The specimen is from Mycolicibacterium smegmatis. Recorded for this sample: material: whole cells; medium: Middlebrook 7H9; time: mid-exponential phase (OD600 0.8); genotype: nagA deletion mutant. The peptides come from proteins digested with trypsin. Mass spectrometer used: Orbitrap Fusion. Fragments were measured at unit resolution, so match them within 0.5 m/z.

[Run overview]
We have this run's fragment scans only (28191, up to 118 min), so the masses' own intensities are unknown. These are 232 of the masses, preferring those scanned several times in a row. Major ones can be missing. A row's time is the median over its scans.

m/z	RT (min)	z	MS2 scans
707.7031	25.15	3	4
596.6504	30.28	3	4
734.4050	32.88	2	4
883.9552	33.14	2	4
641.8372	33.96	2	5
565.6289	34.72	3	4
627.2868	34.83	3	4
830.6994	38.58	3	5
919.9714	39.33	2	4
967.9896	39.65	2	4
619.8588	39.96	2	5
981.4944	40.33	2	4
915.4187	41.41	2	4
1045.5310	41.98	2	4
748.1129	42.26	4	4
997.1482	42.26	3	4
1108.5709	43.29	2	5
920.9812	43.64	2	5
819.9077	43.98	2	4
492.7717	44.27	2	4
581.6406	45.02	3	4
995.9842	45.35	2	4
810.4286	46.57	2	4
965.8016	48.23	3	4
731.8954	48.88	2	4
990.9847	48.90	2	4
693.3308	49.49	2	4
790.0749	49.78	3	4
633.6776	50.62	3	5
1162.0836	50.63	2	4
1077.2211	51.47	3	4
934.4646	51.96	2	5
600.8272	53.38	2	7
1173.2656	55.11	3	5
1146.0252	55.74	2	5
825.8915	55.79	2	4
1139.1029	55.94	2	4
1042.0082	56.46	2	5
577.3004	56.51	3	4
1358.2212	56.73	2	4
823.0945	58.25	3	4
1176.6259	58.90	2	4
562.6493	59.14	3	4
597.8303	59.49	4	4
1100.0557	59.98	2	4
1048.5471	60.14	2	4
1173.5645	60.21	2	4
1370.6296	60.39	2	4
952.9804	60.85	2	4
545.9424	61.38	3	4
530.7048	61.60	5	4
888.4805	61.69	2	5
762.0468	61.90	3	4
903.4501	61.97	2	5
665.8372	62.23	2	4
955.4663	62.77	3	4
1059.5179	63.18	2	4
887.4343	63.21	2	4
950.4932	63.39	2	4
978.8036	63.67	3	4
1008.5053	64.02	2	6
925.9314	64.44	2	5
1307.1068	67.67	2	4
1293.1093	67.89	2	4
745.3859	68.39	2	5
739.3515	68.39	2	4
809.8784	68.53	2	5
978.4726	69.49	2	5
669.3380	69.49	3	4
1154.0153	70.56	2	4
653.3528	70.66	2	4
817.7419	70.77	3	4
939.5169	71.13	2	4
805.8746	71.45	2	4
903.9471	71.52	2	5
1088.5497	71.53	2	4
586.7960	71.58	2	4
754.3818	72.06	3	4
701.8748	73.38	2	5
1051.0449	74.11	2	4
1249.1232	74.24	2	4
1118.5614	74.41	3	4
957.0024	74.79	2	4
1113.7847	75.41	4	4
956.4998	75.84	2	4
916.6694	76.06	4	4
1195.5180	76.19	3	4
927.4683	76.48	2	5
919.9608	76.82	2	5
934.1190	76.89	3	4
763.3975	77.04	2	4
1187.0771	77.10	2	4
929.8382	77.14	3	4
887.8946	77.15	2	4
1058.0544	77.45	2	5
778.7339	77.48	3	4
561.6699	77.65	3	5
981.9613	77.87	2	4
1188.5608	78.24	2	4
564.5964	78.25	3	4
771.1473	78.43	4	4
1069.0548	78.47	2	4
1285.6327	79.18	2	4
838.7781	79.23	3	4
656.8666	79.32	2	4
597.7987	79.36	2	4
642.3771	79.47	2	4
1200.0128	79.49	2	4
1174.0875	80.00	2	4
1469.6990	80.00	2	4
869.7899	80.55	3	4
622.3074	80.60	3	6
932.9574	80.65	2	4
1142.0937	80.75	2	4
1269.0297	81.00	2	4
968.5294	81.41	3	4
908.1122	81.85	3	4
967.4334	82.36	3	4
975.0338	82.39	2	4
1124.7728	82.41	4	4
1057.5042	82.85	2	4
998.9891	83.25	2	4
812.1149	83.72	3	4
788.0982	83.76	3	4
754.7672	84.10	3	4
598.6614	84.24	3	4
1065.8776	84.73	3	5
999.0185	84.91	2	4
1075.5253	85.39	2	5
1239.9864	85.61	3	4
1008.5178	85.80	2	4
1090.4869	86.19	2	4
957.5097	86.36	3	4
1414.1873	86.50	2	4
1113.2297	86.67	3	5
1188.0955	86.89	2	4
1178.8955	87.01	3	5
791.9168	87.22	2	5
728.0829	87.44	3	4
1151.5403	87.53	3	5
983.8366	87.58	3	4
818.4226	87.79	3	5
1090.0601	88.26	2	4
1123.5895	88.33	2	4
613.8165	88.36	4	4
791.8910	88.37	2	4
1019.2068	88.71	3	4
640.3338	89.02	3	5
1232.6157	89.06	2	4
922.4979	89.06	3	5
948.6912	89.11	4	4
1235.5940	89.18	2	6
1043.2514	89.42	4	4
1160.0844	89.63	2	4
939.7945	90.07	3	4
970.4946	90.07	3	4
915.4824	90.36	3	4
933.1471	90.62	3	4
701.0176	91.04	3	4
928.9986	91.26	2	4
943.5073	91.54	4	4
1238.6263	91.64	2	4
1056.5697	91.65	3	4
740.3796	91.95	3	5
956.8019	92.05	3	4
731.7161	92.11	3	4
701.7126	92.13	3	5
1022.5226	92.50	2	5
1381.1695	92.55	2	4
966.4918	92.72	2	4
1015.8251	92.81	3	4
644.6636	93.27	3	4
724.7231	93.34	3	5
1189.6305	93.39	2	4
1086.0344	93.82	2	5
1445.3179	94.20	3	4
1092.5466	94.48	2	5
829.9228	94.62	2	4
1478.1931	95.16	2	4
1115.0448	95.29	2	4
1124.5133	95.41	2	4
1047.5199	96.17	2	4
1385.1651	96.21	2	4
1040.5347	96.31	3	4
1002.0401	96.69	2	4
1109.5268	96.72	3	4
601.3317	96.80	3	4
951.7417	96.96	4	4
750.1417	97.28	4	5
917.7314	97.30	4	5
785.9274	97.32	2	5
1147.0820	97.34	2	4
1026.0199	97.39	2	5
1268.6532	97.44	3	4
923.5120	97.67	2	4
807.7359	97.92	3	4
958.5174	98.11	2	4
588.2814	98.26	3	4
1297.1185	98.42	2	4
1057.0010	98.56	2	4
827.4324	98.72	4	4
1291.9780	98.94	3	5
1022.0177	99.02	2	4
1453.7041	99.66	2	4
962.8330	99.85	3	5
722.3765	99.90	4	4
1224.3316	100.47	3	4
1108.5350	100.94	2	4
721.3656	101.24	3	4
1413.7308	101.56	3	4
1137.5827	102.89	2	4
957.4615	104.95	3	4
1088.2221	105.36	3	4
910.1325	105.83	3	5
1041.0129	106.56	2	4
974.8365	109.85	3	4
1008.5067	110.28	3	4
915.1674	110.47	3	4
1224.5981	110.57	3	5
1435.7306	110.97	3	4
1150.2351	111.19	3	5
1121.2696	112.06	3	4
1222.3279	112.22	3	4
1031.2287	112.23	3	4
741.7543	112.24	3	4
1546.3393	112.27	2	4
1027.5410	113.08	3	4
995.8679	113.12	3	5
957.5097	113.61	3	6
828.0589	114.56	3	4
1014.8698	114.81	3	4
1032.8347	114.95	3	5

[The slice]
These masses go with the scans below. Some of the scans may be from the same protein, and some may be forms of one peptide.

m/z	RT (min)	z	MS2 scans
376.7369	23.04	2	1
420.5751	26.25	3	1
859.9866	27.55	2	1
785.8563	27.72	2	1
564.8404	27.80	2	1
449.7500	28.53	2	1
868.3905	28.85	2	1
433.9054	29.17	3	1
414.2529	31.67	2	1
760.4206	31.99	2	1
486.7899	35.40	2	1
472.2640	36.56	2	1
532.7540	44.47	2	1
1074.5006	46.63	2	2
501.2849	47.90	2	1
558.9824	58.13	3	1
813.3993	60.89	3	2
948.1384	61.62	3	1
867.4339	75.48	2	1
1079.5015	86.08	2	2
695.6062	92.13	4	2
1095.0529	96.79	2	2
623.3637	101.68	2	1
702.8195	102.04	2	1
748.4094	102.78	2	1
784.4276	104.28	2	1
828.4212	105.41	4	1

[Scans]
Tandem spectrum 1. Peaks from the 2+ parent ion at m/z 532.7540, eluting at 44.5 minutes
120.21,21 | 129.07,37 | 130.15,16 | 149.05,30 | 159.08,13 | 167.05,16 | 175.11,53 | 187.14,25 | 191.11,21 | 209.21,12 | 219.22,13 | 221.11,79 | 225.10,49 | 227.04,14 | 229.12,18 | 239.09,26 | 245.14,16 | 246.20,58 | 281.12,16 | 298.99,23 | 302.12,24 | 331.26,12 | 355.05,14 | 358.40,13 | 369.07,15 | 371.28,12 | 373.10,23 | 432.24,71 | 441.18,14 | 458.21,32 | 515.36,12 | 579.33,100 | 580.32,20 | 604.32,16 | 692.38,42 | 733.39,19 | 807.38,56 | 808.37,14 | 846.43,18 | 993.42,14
Match: AGEDLFGEAR
Conf.: 0.99
Runners-up: none in contention
Source protein: SAM-dependent methyltransferase (MSMEG_3430, A0QXU6)
Interpreted peaks:
120.21  imm. F
129.07  b2
175.11  y1
229.12  y2-NH3
246.20  y2
355.05  b4-H2O
373.10  b4
432.24  y4
579.33  y5
580.32  y5 M+1
692.38  y6
807.38  y7
808.37  y7 M+1
993.42  y9

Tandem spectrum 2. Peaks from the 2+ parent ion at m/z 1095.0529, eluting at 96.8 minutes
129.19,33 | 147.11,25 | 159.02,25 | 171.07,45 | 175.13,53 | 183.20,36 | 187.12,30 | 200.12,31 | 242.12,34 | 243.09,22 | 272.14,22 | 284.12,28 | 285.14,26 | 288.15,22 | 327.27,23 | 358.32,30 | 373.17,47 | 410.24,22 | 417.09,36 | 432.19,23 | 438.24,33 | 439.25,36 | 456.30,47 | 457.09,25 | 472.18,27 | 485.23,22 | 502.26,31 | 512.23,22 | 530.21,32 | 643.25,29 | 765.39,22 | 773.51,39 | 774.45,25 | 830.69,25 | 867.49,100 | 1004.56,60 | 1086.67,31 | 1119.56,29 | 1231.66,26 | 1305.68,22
Match: ADDDLLQLWDHPVNTPALR
Conf.: 0.99
Runners-up: none in contention
Source protein: phosphoenolpyruvate--glycerone phosphotransferase (MSMEI_2075, I7G5S2)
Interpreted peaks:
175.13  y1
187.12  b2
284.12  b3-H2O
288.15  y2
417.09  b4
438.24  y4-H2O
439.25  y4-NH3
456.30  y4
502.26  a5
512.23  b5-H2O
530.21  b5
643.25  b6
830.69  y14²⁺
867.49  y8
1004.56  y9
1119.56  y10
1305.68  y11

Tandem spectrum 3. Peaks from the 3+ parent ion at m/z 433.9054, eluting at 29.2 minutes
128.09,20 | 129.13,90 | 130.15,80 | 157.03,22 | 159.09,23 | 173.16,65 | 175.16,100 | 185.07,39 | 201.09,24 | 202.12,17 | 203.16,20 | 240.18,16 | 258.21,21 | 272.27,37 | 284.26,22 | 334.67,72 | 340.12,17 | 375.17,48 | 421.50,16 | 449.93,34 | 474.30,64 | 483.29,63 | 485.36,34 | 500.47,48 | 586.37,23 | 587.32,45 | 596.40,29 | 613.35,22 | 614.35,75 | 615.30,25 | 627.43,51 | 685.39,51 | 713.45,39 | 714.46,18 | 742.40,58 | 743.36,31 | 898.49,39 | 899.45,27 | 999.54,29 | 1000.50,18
Match: AERDAAVLVAER
Conf.: 0.99
Runners-up: none in contention
Source protein: Phenylalanine--tRNA ligase alpha subunit (pheS, I7FN65)
Interpreted peaks:
173.16  a2
175.16  y1
201.09  b2
272.27  b5²⁺
340.12  b3-NH3
375.17  y3
474.30  y4
586.37  a6
587.32  y5
596.40  b6-H2O
614.35  b6
615.30  b6 M+1
713.45  b7
714.46  b7 M+1

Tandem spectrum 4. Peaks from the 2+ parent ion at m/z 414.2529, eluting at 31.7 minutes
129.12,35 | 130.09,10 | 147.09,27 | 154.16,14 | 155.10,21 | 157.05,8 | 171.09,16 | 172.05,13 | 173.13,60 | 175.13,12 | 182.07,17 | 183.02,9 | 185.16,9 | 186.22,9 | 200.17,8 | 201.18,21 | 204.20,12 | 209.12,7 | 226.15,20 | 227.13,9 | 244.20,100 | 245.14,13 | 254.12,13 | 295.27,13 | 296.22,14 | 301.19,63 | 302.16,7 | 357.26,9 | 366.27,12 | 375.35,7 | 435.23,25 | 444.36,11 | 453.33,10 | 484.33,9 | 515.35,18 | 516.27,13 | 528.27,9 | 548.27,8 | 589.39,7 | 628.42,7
Match: QALASLPK
Conf.: 0.99
Runners-up: none in contention
Source protein: Phenylalanine--tRNA ligase alpha subunit (pheS, I7FN65)
Interpreted peaks:
129.12  y1-H2O
147.09  y1
182.07  b2-H2O
200.17  b2
226.15  y2-H2O
244.20  y2
295.27  b3-H2O
296.22  b3-NH3
357.26  y3
366.27  b4-H2O
444.36  y4
453.33  b5-H2O
515.35  y5
628.42  y6

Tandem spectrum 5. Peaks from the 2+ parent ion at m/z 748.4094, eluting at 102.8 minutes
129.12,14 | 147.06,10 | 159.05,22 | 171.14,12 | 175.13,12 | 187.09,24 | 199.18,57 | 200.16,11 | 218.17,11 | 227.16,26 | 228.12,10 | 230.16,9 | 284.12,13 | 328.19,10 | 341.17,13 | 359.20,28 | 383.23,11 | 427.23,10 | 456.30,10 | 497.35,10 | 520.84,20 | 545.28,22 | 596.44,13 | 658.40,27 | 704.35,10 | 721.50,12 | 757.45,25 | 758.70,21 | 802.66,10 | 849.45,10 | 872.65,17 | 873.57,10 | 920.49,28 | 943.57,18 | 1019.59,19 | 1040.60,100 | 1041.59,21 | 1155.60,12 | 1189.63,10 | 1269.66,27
Match: LINDPADVIADALR
Conf.: 0.99
Runners-up: none in contention
Source protein: phosphoenolpyruvate--glycerone phosphotransferase (MSMEI_2075, I7G5S2)
Interpreted peaks:
175.13  y1
199.18  a2
227.16  b2
341.17  b3
359.20  y3
456.30  b4
520.84  y10²⁺
545.28  y5
596.44  a6
658.40  y6
757.45  y7
943.57  y9
1040.60  y10
1041.59  y10 M+1
1155.60  y11
1269.66  y12

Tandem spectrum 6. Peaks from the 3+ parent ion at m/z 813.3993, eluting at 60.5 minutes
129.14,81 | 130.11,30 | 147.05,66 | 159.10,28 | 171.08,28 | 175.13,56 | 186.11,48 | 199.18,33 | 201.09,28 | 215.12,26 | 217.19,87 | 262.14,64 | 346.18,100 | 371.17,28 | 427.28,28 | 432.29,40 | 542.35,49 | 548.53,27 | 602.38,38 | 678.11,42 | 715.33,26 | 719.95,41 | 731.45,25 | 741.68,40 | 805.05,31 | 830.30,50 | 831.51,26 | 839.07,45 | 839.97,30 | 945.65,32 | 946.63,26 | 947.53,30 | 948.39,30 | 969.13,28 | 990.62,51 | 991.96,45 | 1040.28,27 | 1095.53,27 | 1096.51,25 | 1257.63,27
Match: TDELDSTHTPVFHQVEGLAVDK
Conf.: 0.99
Runners-up: none in contention
Source protein: Phenylalanine--tRNA ligase alpha subunit (pheS, I7FN65)
Interpreted peaks:
129.14  y1-H2O
147.05  y1
217.19  b2
262.14  y2
346.18  b3
432.29  y4
548.53  y10²⁺
602.38  y6
719.95  y13²⁺
731.45  y7
741.68  y20³⁺
805.05  b14²⁺
839.07  y15²⁺
947.53  b17²⁺
990.62  y18²⁺
1095.53  y10

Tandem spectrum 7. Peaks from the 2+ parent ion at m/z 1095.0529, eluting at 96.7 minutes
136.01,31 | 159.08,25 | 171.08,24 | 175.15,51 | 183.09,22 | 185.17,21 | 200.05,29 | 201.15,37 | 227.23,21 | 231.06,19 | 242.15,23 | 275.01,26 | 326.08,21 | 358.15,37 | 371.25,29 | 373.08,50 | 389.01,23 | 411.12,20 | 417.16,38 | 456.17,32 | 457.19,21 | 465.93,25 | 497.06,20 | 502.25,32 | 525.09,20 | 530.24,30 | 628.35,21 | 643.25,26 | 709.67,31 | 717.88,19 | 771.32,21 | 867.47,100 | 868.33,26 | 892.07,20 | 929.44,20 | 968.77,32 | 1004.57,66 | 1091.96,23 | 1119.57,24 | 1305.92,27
Same precursor as scan 2 and at about the same time. Recurring here: that scan's b4, b5, b6, y1, y4, y8, y9 and y10.
Match: ADDDLLQLWDHPVNTPALR
Conf.: 0.99
Runners-up: none in contention
Source protein: phosphoenolpyruvate--glycerone phosphotransferase (MSMEI_2075, I7G5S2)
Interpreted peaks:
175.15  y1
417.16  b4
456.17  y4
502.25  a5
530.24  b5
643.25  b6
771.32  b7
867.47  y8
868.33  y8 M+1
1004.57  y9
1119.57  y10

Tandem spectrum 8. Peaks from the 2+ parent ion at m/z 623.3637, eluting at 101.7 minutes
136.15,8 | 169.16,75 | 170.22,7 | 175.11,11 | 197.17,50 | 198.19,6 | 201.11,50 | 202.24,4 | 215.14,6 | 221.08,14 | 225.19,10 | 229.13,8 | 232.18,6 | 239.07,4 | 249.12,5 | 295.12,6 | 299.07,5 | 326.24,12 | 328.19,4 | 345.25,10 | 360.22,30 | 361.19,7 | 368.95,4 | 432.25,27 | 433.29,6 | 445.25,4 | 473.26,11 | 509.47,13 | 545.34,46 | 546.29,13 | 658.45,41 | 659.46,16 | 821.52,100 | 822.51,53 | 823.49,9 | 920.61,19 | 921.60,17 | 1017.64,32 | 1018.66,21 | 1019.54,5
Match: DLPVYIISIGR
Conf.: 0.99
Runners-up: none in contention
Source protein: Phenylalanine--tRNA ligase alpha subunit (pheS, I7FN65)
Interpreted peaks:
136.15  imm. Y
175.11  y1
201.11  a2
215.14  y2-NH3
229.13  b2
232.18  y2
326.24  b3
328.19  y3-NH3
345.25  y3
432.25  y4
433.29  y4 M+1
509.47  y9²⁺
545.34  y5
546.29  y5 M+1
658.45  y6
659.46  y6 M+1
821.52  y7
822.51  y7 M+1
920.61  y8
1017.64  y9
1018.66  y9 M+1

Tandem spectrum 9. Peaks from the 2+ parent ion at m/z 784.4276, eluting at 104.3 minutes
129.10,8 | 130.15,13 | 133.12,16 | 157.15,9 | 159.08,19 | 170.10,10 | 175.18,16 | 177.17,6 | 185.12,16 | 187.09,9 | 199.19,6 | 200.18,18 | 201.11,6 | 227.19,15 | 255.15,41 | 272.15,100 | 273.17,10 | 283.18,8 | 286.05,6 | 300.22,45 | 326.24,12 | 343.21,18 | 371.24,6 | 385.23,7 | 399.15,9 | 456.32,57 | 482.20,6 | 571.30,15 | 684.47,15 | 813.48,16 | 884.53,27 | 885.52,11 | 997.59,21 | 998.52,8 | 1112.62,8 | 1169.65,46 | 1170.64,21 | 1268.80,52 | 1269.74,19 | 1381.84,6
Match: WLVGDLAELDLPAR
Conf.: 0.99
Runners-up: none in contention
Source protein: SAM-dependent methyltransferase (MSMEG_3430, A0QXU6)
Interpreted peaks:
157.15  y1-H2O
175.18  y1
272.15  a2
283.18  b2-NH3
300.22  b2
326.24  y3-NH3
343.21  y3
371.24  a3
399.15  b3
456.32  y4 or b4
571.30  b5 or y5
684.47  y6 or b6
813.48  y7
884.53  y8 or b8
997.59  y9 or b9
1169.65  y11
1170.64  y11 M+1
1268.80  y12
1269.74  y12 M+1
1381.84  y13

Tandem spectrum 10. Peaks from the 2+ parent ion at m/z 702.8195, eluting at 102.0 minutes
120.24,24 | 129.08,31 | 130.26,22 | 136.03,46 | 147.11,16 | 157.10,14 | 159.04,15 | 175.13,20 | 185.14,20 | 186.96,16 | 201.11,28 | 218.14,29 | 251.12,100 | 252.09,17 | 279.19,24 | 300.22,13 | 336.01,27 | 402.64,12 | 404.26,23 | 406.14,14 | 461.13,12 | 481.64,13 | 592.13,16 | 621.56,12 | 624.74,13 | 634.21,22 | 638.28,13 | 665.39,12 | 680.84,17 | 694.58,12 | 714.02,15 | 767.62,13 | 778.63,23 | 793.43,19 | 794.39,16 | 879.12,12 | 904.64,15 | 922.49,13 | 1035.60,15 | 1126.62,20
Match: DYGFEEFLADAK
Conf.: 0.99
Runners-up: none in contention
Source protein: SAM-dependent methyltransferase (MSMEG_3430, A0QXU6)
Interpreted peaks:
120.24  imm. F
129.08  y1-H2O
136.03  imm. Y
147.11  y1
201.11  y2-NH3
218.14  y2
251.12  a2
279.19  b2
336.01  b3
404.26  y4
793.43  y7
922.49  y8
1126.62  y10

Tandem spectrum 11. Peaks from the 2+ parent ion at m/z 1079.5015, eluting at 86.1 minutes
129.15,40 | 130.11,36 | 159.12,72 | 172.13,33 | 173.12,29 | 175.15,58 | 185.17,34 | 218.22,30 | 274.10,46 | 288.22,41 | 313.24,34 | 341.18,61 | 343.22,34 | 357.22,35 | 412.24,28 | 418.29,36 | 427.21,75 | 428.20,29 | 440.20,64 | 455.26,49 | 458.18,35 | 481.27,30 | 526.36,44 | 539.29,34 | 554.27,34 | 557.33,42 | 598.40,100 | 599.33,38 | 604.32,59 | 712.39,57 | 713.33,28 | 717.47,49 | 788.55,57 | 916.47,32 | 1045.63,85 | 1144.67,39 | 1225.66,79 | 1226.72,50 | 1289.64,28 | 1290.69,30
Match: GGPGWVEWGGC[Carbamidomethyl]GM[Oxidation]VNPNVLR
Conf.: 0.90
Runners-up: none in contention
Source protein: Phenylalanine--tRNA ligase alpha subunit (pheS, I7FN65)
Interpreted peaks:
159.12  imm. W
175.15  y1
288.22  y2
427.21  a5
455.26  b5
554.27  b6
598.40  y5
599.33  y5 M+1
712.39  y6
713.33  y6 M+1
1289.64  y12

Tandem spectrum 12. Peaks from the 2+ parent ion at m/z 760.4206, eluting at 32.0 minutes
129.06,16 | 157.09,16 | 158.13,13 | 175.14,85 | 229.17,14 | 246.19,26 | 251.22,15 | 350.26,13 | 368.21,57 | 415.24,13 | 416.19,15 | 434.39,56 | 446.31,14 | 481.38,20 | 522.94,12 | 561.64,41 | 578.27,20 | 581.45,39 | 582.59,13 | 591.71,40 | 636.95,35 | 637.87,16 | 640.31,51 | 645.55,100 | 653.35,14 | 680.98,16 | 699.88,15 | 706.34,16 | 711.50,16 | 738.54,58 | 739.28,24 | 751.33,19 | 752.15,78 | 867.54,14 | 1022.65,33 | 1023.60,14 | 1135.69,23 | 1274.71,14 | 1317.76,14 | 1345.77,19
Match: TEHLGDRAPIALAR
Conf.: 0.99
Runners-up: none in contention
Source protein: Phenylalanine--tRNA ligase alpha subunit (pheS, I7FN65)
Interpreted peaks:
157.09  y1-H2O
175.14  y1
229.17  y2-NH3
246.19  y2
350.26  b3-H2O
368.21  b3
434.39  y8²⁺
481.38  b4
581.45  b11²⁺
640.31  y6
645.55  y12²⁺
653.35  b6
711.50  y7
751.33  precursor-H2O²⁺
867.54  y8
1022.65  y10-NH3
1023.60  y10-NH3 M+1
1135.69  y11-NH3
1274.71  b12
1317.76  a13
1345.77  b13

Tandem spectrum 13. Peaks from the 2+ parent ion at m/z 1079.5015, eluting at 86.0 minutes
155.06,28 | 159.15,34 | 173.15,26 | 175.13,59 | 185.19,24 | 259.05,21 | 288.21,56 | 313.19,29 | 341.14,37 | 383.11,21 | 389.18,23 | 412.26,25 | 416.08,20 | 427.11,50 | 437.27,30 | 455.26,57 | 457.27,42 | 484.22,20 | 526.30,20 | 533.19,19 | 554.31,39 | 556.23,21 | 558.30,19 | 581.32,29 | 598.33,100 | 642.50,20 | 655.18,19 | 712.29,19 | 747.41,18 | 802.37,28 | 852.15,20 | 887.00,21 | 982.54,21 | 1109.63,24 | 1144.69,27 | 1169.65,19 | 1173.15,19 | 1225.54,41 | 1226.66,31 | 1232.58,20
Same precursor as scan 11 and at about the same time. Recurring here: that scan's b5, b6, y1, y2, y5 and y6.
Match: GGPGWVEWGGC[Carbamidomethyl]GM[Oxidation]VNPNVLR
Conf.: 0.90
Runners-up: none in contention
Source protein: Phenylalanine--tRNA ligase alpha subunit (pheS, I7FN65)
Interpreted peaks:
159.15  imm. W
175.13  y1
288.21  y2
437.27  b5-H2O
455.26  b5
484.22  y4-NH3
526.30  a6
554.31  b6
581.32  y5-NH3
598.33  y5
712.29  y6
1232.58  y11

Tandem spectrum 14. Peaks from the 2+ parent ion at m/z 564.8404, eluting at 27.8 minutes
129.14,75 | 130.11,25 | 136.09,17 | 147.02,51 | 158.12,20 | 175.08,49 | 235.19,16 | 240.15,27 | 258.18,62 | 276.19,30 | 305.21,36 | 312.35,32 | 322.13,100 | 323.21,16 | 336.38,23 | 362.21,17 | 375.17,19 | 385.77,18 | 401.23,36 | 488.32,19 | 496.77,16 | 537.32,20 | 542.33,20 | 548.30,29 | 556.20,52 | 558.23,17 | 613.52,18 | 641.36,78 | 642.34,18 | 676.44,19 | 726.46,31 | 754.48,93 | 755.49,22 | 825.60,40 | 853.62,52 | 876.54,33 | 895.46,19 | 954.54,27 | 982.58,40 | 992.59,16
Match: RGVGATVLVEK
Conf.: 0.99
Runners-up: none in contention
Source protein: phosphoenolpyruvate--glycerone phosphotransferase (MSMEI_2075, I7G5S2)
Interpreted peaks:
129.14  a1
147.02  y1
258.18  y2-H2O
276.19  y2
375.17  y3
488.32  y4
542.33  b6
556.20  precursor-H2O²⁺
641.36  b7
642.34  b7 M+1
754.48  b8
755.49  b8 M+1
853.62  b9
954.54  y10-H2O
982.58  b10

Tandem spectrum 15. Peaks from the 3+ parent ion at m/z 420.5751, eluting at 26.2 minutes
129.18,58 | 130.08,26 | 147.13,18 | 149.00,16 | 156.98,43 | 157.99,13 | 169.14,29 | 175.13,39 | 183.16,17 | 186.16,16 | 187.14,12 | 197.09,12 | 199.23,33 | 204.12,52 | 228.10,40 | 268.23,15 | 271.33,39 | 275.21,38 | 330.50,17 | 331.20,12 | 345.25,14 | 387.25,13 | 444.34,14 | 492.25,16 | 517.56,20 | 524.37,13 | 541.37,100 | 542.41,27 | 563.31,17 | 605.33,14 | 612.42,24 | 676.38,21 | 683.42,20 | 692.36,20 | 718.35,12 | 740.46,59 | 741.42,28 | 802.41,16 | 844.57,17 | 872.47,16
Match: IIYRGDAPVAGK
Conf.: 0.99
Runners-up: none in contention
Source protein: phosphoenolpyruvate--glycerone phosphotransferase (MSMEI_2075, I7G5S2)
Interpreted peaks:
129.18  y1-H2O
147.13  y1
186.16  y2-H2O
199.23  a2
204.12  y2
275.21  y3
517.56  y10²⁺
718.35  b6

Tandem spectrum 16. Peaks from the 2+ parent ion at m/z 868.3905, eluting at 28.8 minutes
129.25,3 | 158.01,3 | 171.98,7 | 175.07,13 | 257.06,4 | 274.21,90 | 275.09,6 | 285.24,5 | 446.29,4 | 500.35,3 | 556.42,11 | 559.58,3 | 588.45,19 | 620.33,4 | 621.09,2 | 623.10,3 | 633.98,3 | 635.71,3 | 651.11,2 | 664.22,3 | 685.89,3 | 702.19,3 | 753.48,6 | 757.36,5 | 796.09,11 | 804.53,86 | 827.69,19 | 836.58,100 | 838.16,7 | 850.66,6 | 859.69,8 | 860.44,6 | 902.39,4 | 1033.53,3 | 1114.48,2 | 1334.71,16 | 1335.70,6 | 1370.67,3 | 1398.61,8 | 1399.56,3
Match: NGIPDM[Oxidation]RDM[Oxidation]VEGDVR
Conf.: 0.90
Runners-up: none in contention
Source protein: Phenylalanine--tRNA ligase alpha subunit (pheS, I7FN65)
Interpreted peaks:
158.01  y1-NH3
171.98  b2
175.07  y1
274.21  y2
285.24  b3
446.29  y4
620.33  y10²⁺

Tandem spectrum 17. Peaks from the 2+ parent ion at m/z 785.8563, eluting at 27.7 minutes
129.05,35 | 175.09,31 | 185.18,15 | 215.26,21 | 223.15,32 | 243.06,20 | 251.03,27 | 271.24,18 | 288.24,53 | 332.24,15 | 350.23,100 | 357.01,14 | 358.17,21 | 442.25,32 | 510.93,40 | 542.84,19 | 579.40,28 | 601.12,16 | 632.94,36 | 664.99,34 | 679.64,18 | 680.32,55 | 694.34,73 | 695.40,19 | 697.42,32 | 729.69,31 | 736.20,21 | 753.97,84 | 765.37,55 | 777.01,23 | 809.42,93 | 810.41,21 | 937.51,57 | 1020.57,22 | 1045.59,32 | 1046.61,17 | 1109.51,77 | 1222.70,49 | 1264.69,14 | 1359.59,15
Match: IEDEM[Oxidation]KDGGYELR
Conf.: 0.99
Runners-up: none in contention
Source protein: Heat shock protein hspX (hspX, I7FFV0)
Interpreted peaks:
175.09  y1
215.26  a2
243.06  b2
271.24  y2-NH3
288.24  y2
358.17  b3
542.84  y9²⁺
664.99  y11²⁺
694.34  y6
695.40  y6 M+1
729.69  y12²⁺
777.01  precursor-H2O²⁺
809.42  y7
810.41  y7 M+1
937.51  y8

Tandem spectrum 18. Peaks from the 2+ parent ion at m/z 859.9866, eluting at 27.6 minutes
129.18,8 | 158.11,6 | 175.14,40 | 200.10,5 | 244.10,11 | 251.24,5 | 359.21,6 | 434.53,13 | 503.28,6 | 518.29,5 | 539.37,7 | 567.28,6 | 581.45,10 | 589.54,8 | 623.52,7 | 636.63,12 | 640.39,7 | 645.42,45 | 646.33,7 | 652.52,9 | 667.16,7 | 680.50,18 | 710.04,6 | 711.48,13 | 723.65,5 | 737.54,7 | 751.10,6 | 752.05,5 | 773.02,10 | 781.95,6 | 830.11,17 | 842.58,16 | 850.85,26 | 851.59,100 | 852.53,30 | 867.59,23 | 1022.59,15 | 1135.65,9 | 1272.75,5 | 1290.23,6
Compared with scan 12, this peptide measures about 199.13 Da heavier. Recurring here: scan 12's y1, y6, y7, y8 and y8²⁺. Moved by the same mass: scan 12's b3 to 567.28 (b5 here), b4 to 680.50 (b6 here).
Match: AKTEHLGDRAPIALAR
Conf.: 0.99
Runners-up: none in contention
Source protein: Phenylalanine--tRNA ligase alpha subunit (pheS, I7FN65)
Interpreted peaks:
158.11  y1-NH3
175.14  y1
200.10  b2
359.21  y3
434.53  y8²⁺
539.37  a5
567.28  b5
623.52  y6-NH3
636.63  y12-H2O²⁺ or b12-H2O²⁺
640.39  y6
645.42  y12²⁺ or b12²⁺
652.52  a6
680.50  b6
710.04  y13²⁺
711.48  y7
737.54  b7
773.02  b15²⁺
850.85  precursor-H2O²⁺
867.59  y8
1022.59  y10-NH3
1135.65  y11-NH3

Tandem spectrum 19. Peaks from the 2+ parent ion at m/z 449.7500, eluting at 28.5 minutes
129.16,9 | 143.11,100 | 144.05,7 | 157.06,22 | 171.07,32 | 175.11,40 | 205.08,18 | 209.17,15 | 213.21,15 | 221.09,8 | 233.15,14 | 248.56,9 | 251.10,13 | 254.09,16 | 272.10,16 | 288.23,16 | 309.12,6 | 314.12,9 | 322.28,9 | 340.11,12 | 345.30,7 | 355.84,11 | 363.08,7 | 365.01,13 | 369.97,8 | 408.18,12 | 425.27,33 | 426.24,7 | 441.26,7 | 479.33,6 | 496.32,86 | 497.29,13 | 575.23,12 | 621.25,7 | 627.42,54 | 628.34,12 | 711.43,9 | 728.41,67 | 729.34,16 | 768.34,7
Match: GLTMAHLR
Conf.: 0.99
Runners-up: none in contention
Source protein: Phenylalanine--tRNA ligase alpha subunit (pheS, I7FN65)
Interpreted peaks:
143.11  a2
157.06  y1-H2O
171.07  b2
175.11  y1
254.09  b3-H2O
272.10  b3
288.23  y2
314.12  y5²⁺
355.84  y6-H2O²⁺
365.01  y6²⁺
408.18  y3-NH3
425.27  y3
426.24  y3 M+1
479.33  y4-NH3
496.32  y4
497.29  y4 M+1
627.42  y5
628.34  y5 M+1
711.43  y6-NH3
728.41  y6
729.34  y6 M+1

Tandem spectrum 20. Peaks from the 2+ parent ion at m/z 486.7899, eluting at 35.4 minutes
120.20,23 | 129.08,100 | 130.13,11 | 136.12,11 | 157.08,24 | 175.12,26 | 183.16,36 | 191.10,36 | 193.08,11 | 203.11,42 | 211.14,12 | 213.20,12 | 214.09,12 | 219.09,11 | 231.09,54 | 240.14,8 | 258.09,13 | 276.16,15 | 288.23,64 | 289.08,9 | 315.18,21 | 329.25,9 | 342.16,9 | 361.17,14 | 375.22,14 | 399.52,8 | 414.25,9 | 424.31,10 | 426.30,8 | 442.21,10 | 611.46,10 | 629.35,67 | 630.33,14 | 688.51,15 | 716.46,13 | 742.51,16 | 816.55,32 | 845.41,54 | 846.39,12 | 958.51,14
Match: GVGATVLVEK
Conf.: 0.99
Runners-up: none in contention
Source protein: phosphoenolpyruvate--glycerone phosphotransferase (MSMEI_2075, I7G5S2)
Interpreted peaks:
129.08  a2
157.08  b2
214.09  b3
258.09  y2-H2O
276.16  y2
375.22  y3
688.51  y6
816.55  y8

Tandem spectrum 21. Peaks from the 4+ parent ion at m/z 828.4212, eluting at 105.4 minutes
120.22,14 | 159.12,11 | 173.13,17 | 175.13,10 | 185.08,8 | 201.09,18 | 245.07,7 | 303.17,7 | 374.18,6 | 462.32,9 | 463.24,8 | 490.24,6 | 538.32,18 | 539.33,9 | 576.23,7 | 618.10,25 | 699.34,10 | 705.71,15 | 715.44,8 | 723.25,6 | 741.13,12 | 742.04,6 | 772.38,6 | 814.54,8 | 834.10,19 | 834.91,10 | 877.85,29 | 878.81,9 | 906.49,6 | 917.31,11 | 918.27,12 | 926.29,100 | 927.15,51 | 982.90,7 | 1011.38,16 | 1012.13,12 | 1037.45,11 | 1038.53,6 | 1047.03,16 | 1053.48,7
Match: SLFPEM[Oxidation]SDFFAGLPSWASIRPVFGDHIIR with an M+2 precursor
Conf.: 0.90
Runners-up: none in contention
Source protein: Heat shock protein hspX (hspX, I7FFV0)
Interpreted peaks:
120.22  imm. F
159.12  imm. W
173.13  a2
175.13  y1
201.09  b2
462.32  b8²⁺
538.32  y4
539.33  y4 M+1
705.71  y12²⁺
741.13  y13²⁺ or y20-H2O³⁺
834.10  y14²⁺
877.85  y15²⁺
926.29  y16²⁺
982.90  y17²⁺
1011.38  y18²⁺
1047.03  y19²⁺
1053.48  y9

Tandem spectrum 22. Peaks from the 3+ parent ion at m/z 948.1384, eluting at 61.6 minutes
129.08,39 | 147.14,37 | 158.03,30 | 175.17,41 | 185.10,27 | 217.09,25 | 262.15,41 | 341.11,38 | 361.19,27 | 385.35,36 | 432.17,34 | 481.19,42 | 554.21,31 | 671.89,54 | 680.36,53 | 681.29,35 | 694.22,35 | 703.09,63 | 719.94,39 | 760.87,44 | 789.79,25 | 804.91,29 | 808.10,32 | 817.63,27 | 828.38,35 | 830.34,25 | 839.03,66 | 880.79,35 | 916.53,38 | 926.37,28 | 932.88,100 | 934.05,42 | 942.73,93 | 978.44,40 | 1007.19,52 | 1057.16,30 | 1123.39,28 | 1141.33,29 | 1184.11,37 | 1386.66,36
Compared with scan 6, the neutral mass is about 404.22 Da heavier. Recurring here: scan 6's y1, y2, y4, y13²⁺ and y15²⁺. Moved by the same mass, divided by the ion's charge: that scan's b14²⁺ to 1007.19 (b17²⁺ here).
Match: TFRTDELDSTHTPVFHQVEGLAVDK
Conf.: 0.90
Runners-up: none in contention
Source protein: Phenylalanine--tRNA ligase alpha subunit (pheS, I7FN65)
Interpreted peaks:
129.08  y1-H2O
147.14  y1
217.09  y4²⁺
262.15  y2
361.19  y3
432.17  y4
703.09  b12²⁺
719.94  y13²⁺
828.38  b22³⁺
830.34  y8
839.03  y15²⁺
932.88  y17²⁺
978.44  b8
1007.19  b17²⁺

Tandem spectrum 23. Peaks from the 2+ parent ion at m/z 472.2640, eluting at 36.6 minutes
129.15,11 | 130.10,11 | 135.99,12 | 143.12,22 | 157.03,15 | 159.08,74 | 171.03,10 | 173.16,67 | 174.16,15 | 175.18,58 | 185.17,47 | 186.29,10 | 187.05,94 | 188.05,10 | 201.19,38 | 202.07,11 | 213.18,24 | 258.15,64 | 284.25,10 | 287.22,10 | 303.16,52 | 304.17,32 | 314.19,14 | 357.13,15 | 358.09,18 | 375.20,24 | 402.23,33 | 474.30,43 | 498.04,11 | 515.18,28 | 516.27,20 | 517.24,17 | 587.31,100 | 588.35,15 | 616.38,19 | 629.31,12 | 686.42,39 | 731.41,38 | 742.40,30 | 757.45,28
Relative to scan 3, this peptide measures about 356.18 Da lighter. Recurring here: scan 3's y1, y3, y4 and y5. Shifted by that mass: that scan's b6 to 258.15 (b3 here), b7 to 357.13 (b4 here).
Match: DAAVLVAER
Conf.: 0.99
Runners-up: none in contention
Source protein: Phenylalanine--tRNA ligase alpha subunit (pheS, I7FN65)
Interpreted peaks:
157.03  y1-H2O
159.08  a2
175.18  y1
187.05  b2
258.15  b3
287.22  y2-NH3
304.17  y2
357.13  b4
358.09  y3-NH3
375.20  y3
474.30  y4
587.31  y5
588.35  y5 M+1
686.42  y6
757.45  y7

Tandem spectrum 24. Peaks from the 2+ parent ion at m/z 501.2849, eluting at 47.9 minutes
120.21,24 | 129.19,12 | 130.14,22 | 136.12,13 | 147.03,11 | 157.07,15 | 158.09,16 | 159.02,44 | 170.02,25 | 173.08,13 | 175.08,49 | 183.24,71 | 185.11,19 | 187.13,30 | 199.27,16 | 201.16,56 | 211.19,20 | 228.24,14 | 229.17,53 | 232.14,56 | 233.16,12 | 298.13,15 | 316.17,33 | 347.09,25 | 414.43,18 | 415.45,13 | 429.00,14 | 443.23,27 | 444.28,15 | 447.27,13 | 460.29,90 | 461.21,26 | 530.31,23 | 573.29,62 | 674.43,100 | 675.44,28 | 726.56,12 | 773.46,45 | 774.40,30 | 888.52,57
Match: IDVTLPSTR
Conf.: 0.99
Runners-up: none in contention
Source protein: Phenylalanine--tRNA ligase alpha subunit (pheS, I7FN65)
Interpreted peaks:
157.07  y1-H2O
158.09  y1-NH3
175.08  y1
201.16  a2
211.19  b2-H2O
229.17  b2
443.23  y4-NH3
460.29  y4
461.21  y4 M+1
573.29  y5
674.43  y6
675.44  y6 M+1
726.56  b7
773.46  y7
888.52  y8

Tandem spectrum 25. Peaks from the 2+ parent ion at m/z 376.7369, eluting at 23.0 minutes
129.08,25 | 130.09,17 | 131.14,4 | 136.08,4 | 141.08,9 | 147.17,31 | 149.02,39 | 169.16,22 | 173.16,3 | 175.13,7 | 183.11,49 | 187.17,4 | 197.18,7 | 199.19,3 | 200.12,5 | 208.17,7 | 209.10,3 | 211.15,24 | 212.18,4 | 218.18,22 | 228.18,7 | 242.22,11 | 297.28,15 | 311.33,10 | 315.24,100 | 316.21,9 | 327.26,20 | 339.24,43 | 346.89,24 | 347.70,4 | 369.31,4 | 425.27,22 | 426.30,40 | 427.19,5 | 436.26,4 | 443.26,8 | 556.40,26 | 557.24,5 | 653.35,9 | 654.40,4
Match: VPLQPAK
Conf.: 0.99
Runners-up: none in contention
Source protein: phosphoenolpyruvate--glycerone phosphotransferase (MSMEI_2075, I7G5S2)
Interpreted peaks:
129.08  y1-H2O
147.17  y1
169.16  a2
197.18  b2
200.12  y2-H2O
218.18  y2
297.28  y3-H2O
315.24  y3
327.26  y6²⁺
425.27  y4-H2O
426.30  y4-NH3
427.19  y4-NH3 M+1
443.26  y4
556.40  y5
557.24  y5 M+1
653.35  y6
654.40  y6 M+1

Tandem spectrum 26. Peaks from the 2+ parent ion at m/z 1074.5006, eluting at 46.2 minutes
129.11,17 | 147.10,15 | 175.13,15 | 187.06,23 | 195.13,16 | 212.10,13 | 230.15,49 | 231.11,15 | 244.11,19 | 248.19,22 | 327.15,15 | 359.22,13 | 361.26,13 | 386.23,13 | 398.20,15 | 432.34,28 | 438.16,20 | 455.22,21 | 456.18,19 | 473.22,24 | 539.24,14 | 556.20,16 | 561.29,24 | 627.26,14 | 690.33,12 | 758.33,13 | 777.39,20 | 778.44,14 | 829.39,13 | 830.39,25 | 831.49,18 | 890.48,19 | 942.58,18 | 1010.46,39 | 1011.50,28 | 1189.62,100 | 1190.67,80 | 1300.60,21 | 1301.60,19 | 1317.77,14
Match: TQGGETAGEQPSDLSEEALTK
Conf.: 0.99
Runners-up: none in contention
Source protein: Phenylalanine--tRNA ligase alpha subunit (pheS, I7FN65)
Interpreted peaks:
129.11  y1-H2O
147.10  y1
212.10  b2-H2O
230.15  b2
248.19  y2
327.15  b4-NH3
361.26  y3
432.34  y4
455.22  b5-H2O
473.22  b5
556.20  b6-H2O
561.29  y5
627.26  b7-H2O
690.33  y6
777.39  y7
829.39  y16-H2O²⁺
890.48  y8
1189.62  y11
1190.67  y11 M+1
1300.60  y12-NH3
1301.60  y12-NH3 M+1
1317.77  y12

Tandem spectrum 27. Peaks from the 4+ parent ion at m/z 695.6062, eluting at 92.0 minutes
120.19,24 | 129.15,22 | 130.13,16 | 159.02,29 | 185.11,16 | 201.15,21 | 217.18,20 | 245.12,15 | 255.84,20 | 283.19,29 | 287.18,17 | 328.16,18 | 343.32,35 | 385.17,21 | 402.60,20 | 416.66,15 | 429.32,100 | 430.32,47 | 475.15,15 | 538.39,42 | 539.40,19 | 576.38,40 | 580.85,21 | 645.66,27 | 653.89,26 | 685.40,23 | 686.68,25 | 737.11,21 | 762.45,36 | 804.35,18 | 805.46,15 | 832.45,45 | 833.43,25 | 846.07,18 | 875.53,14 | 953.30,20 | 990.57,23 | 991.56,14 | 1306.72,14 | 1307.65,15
Match: FRPHFFPFTEPSAEVDIWFPGKK
Conf.: 0.99
Runners-up: none in contention
Source protein: Phenylalanine--tRNA ligase alpha subunit (pheS, I7FN65)
Interpreted peaks:
120.19  imm. F
129.15  y1-H2O
159.02  imm. W
201.15  b3²⁺
287.18  b2-NH3
343.32  b5²⁺
416.66  b6²⁺
429.32  y4
538.39  b4
539.40  b4 M+1
576.38  y5
645.66  y11²⁺
653.89  b10²⁺
685.40  b5
762.45  y6
832.45  b6
833.43  b6 M+1
846.07  b14²⁺
875.53  y7
953.30  b16²⁺
990.57  y8
991.56  y8 M+1
1306.72  b10
1307.65  y22-H2O²⁺

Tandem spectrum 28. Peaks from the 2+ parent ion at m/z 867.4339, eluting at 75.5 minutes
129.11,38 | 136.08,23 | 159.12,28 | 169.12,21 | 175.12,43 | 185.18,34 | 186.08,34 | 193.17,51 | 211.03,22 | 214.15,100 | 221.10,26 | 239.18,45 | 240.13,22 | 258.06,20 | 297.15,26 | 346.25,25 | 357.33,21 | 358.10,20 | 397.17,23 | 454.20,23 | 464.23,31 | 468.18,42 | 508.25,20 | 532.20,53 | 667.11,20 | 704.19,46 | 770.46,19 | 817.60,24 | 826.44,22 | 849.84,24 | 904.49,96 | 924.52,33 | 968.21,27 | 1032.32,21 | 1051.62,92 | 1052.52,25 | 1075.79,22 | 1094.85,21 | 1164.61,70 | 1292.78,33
Match: VNVEGALFSLGDGHYR
Conf.: 0.99
Runners-up: none in contention
Source protein: Amidase (MSMEG_4381, A0R0G8)
Interpreted peaks:
136.08  imm. Y
175.12  y1
186.08  a2
214.15  b2
532.20  y4
704.19  y6
817.60  y7
904.49  y8
1051.62  y9
1052.52  y9 M+1
1164.61  y10
1292.78  y12

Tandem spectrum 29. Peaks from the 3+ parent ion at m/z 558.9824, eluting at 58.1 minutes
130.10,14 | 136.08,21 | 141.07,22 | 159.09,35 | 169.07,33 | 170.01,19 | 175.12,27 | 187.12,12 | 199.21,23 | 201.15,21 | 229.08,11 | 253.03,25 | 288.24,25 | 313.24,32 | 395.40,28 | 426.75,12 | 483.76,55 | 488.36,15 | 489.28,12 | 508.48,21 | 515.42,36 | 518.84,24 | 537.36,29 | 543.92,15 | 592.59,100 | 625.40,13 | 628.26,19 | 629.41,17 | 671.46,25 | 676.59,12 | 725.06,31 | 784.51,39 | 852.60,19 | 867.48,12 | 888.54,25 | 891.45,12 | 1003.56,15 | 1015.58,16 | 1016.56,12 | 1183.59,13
Match: LLPPAPAYGGIHAELR
Conf.: 0.99
Runners-up: none in contention
Source protein: Amidase (MSMEG_4381, A0R0G8)
Interpreted peaks:
136.08  imm. Y
175.12  y1
199.21  a2
288.24  y2
313.24  y5²⁺
395.40  y11³⁺
426.75  y8²⁺
483.76  y14³⁺
488.36  y4
508.48  y9²⁺
543.92  y10²⁺
592.59  y11²⁺
625.40  y5
628.26  y12²⁺
676.59  y13²⁺
725.06  y14²⁺
852.60  y8
1015.58  y9
1016.56  y9 M+1
1183.59  y11

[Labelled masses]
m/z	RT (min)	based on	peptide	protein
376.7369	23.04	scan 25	VPLQPAK	phosphoenolpyruvate--glycerone phosphotransferase (I7G5S2)
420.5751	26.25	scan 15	IIYRGDAPVAGK	phosphoenolpyruvate--glycerone phosphotransferase (I7G5S2)
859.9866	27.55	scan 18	AKTEHLGDRAPIALAR	pheS
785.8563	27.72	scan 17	IEDEM[Oxidation]KDGGYELR	hspX
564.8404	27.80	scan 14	RGVGATVLVEK	phosphoenolpyruvate--glycerone phosphotransferase (I7G5S2)
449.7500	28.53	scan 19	GLTMAHLR	pheS
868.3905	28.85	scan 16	NGIPDM[Oxidation]RDM[Oxidation]VEGDVR	pheS
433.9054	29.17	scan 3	AERDAAVLVAER	pheS
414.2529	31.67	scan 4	QALASLPK	pheS
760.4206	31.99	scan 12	TEHLGDRAPIALAR	pheS
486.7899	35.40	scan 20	GVGATVLVEK	phosphoenolpyruvate--glycerone phosphotransferase (I7G5S2)
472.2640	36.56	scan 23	DAAVLVAER	pheS
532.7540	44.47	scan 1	AGEDLFGEAR	SAM-dependent methyltransferase (A0QXU6)
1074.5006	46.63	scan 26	TQGGETAGEQPSDLSEEALTK	pheS
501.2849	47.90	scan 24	IDVTLPSTR	pheS
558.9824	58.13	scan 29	LLPPAPAYGGIHAELR	Amidase (A0R0G8)
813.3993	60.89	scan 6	TDELDSTHTPVFHQVEGLAVDK	pheS
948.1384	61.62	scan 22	TFRTDELDSTHTPVFHQVEGLAVDK	pheS
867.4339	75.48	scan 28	VNVEGALFSLGDGHYR	Amidase (A0R0G8)
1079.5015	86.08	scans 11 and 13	GGPGWVEWGGC[Carbamidomethyl]GM[Oxidation]VNPNVLR	pheS
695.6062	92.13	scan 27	FRPHFFPFTEPSAEVDIWFPGKK	pheS
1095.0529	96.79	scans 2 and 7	ADDDLLQLWDHPVNTPALR	phosphoenolpyruvate--glycerone phosphotransferase (I7G5S2)
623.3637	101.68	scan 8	DLPVYIISIGR	pheS
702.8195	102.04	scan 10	DYGFEEFLADAK	SAM-dependent methyltransferase (A0QXU6)
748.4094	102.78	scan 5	LINDPADVIADALR	phosphoenolpyruvate--glycerone phosphotransferase (I7G5S2)
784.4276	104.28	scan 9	WLVGDLAELDLPAR	SAM-dependent methyltransferase (A0QXU6)
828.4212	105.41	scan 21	SLFPEM[Oxidation]SDFFAGLPSWASIRPVFGDHIIR with an M+2 precursor	hspX

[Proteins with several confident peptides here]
- Scans 1, 9 and 10: 3 peptides of SAM-dependent methyltransferase (MSMEG_3430, A0QXU6). These scans cover residues 31-40, 95-108 and 158-169 of its 201 residues.
- Scans 2, 5, 7, 14, 15, 20 and 25: 6 peptides of phosphoenolpyruvate--glycerone phosphotransferase (MSMEI_2075, I7G5S2). These scans cover residues 4-17, 34-45, 148-158, 226-232 and 311-329 of its 332 residues.
- Scans 3, 4, 6, 8, 11, 12, 13, 16, 18, 19, 22, 23, 24, 26 and 27: 14 peptides of Phenylalanine--tRNA ligase alpha subunit (pheS, I7FN65). These scans cover residues 4-24, 45-68, 98-118, 203-246, 265-307 and 333-347 of its 356 residues.
- Scans 17 and 21: 2 peptides of Heat shock protein hspX (hspX, I7FFV0). These scans cover residues 12-53 of its 145 residues.
- Scans 28 and 29: 2 peptides of Amidase (MSMEG_4381, A0R0G8). These scans cover residues 191-206 and 311-326 of its 337 residues.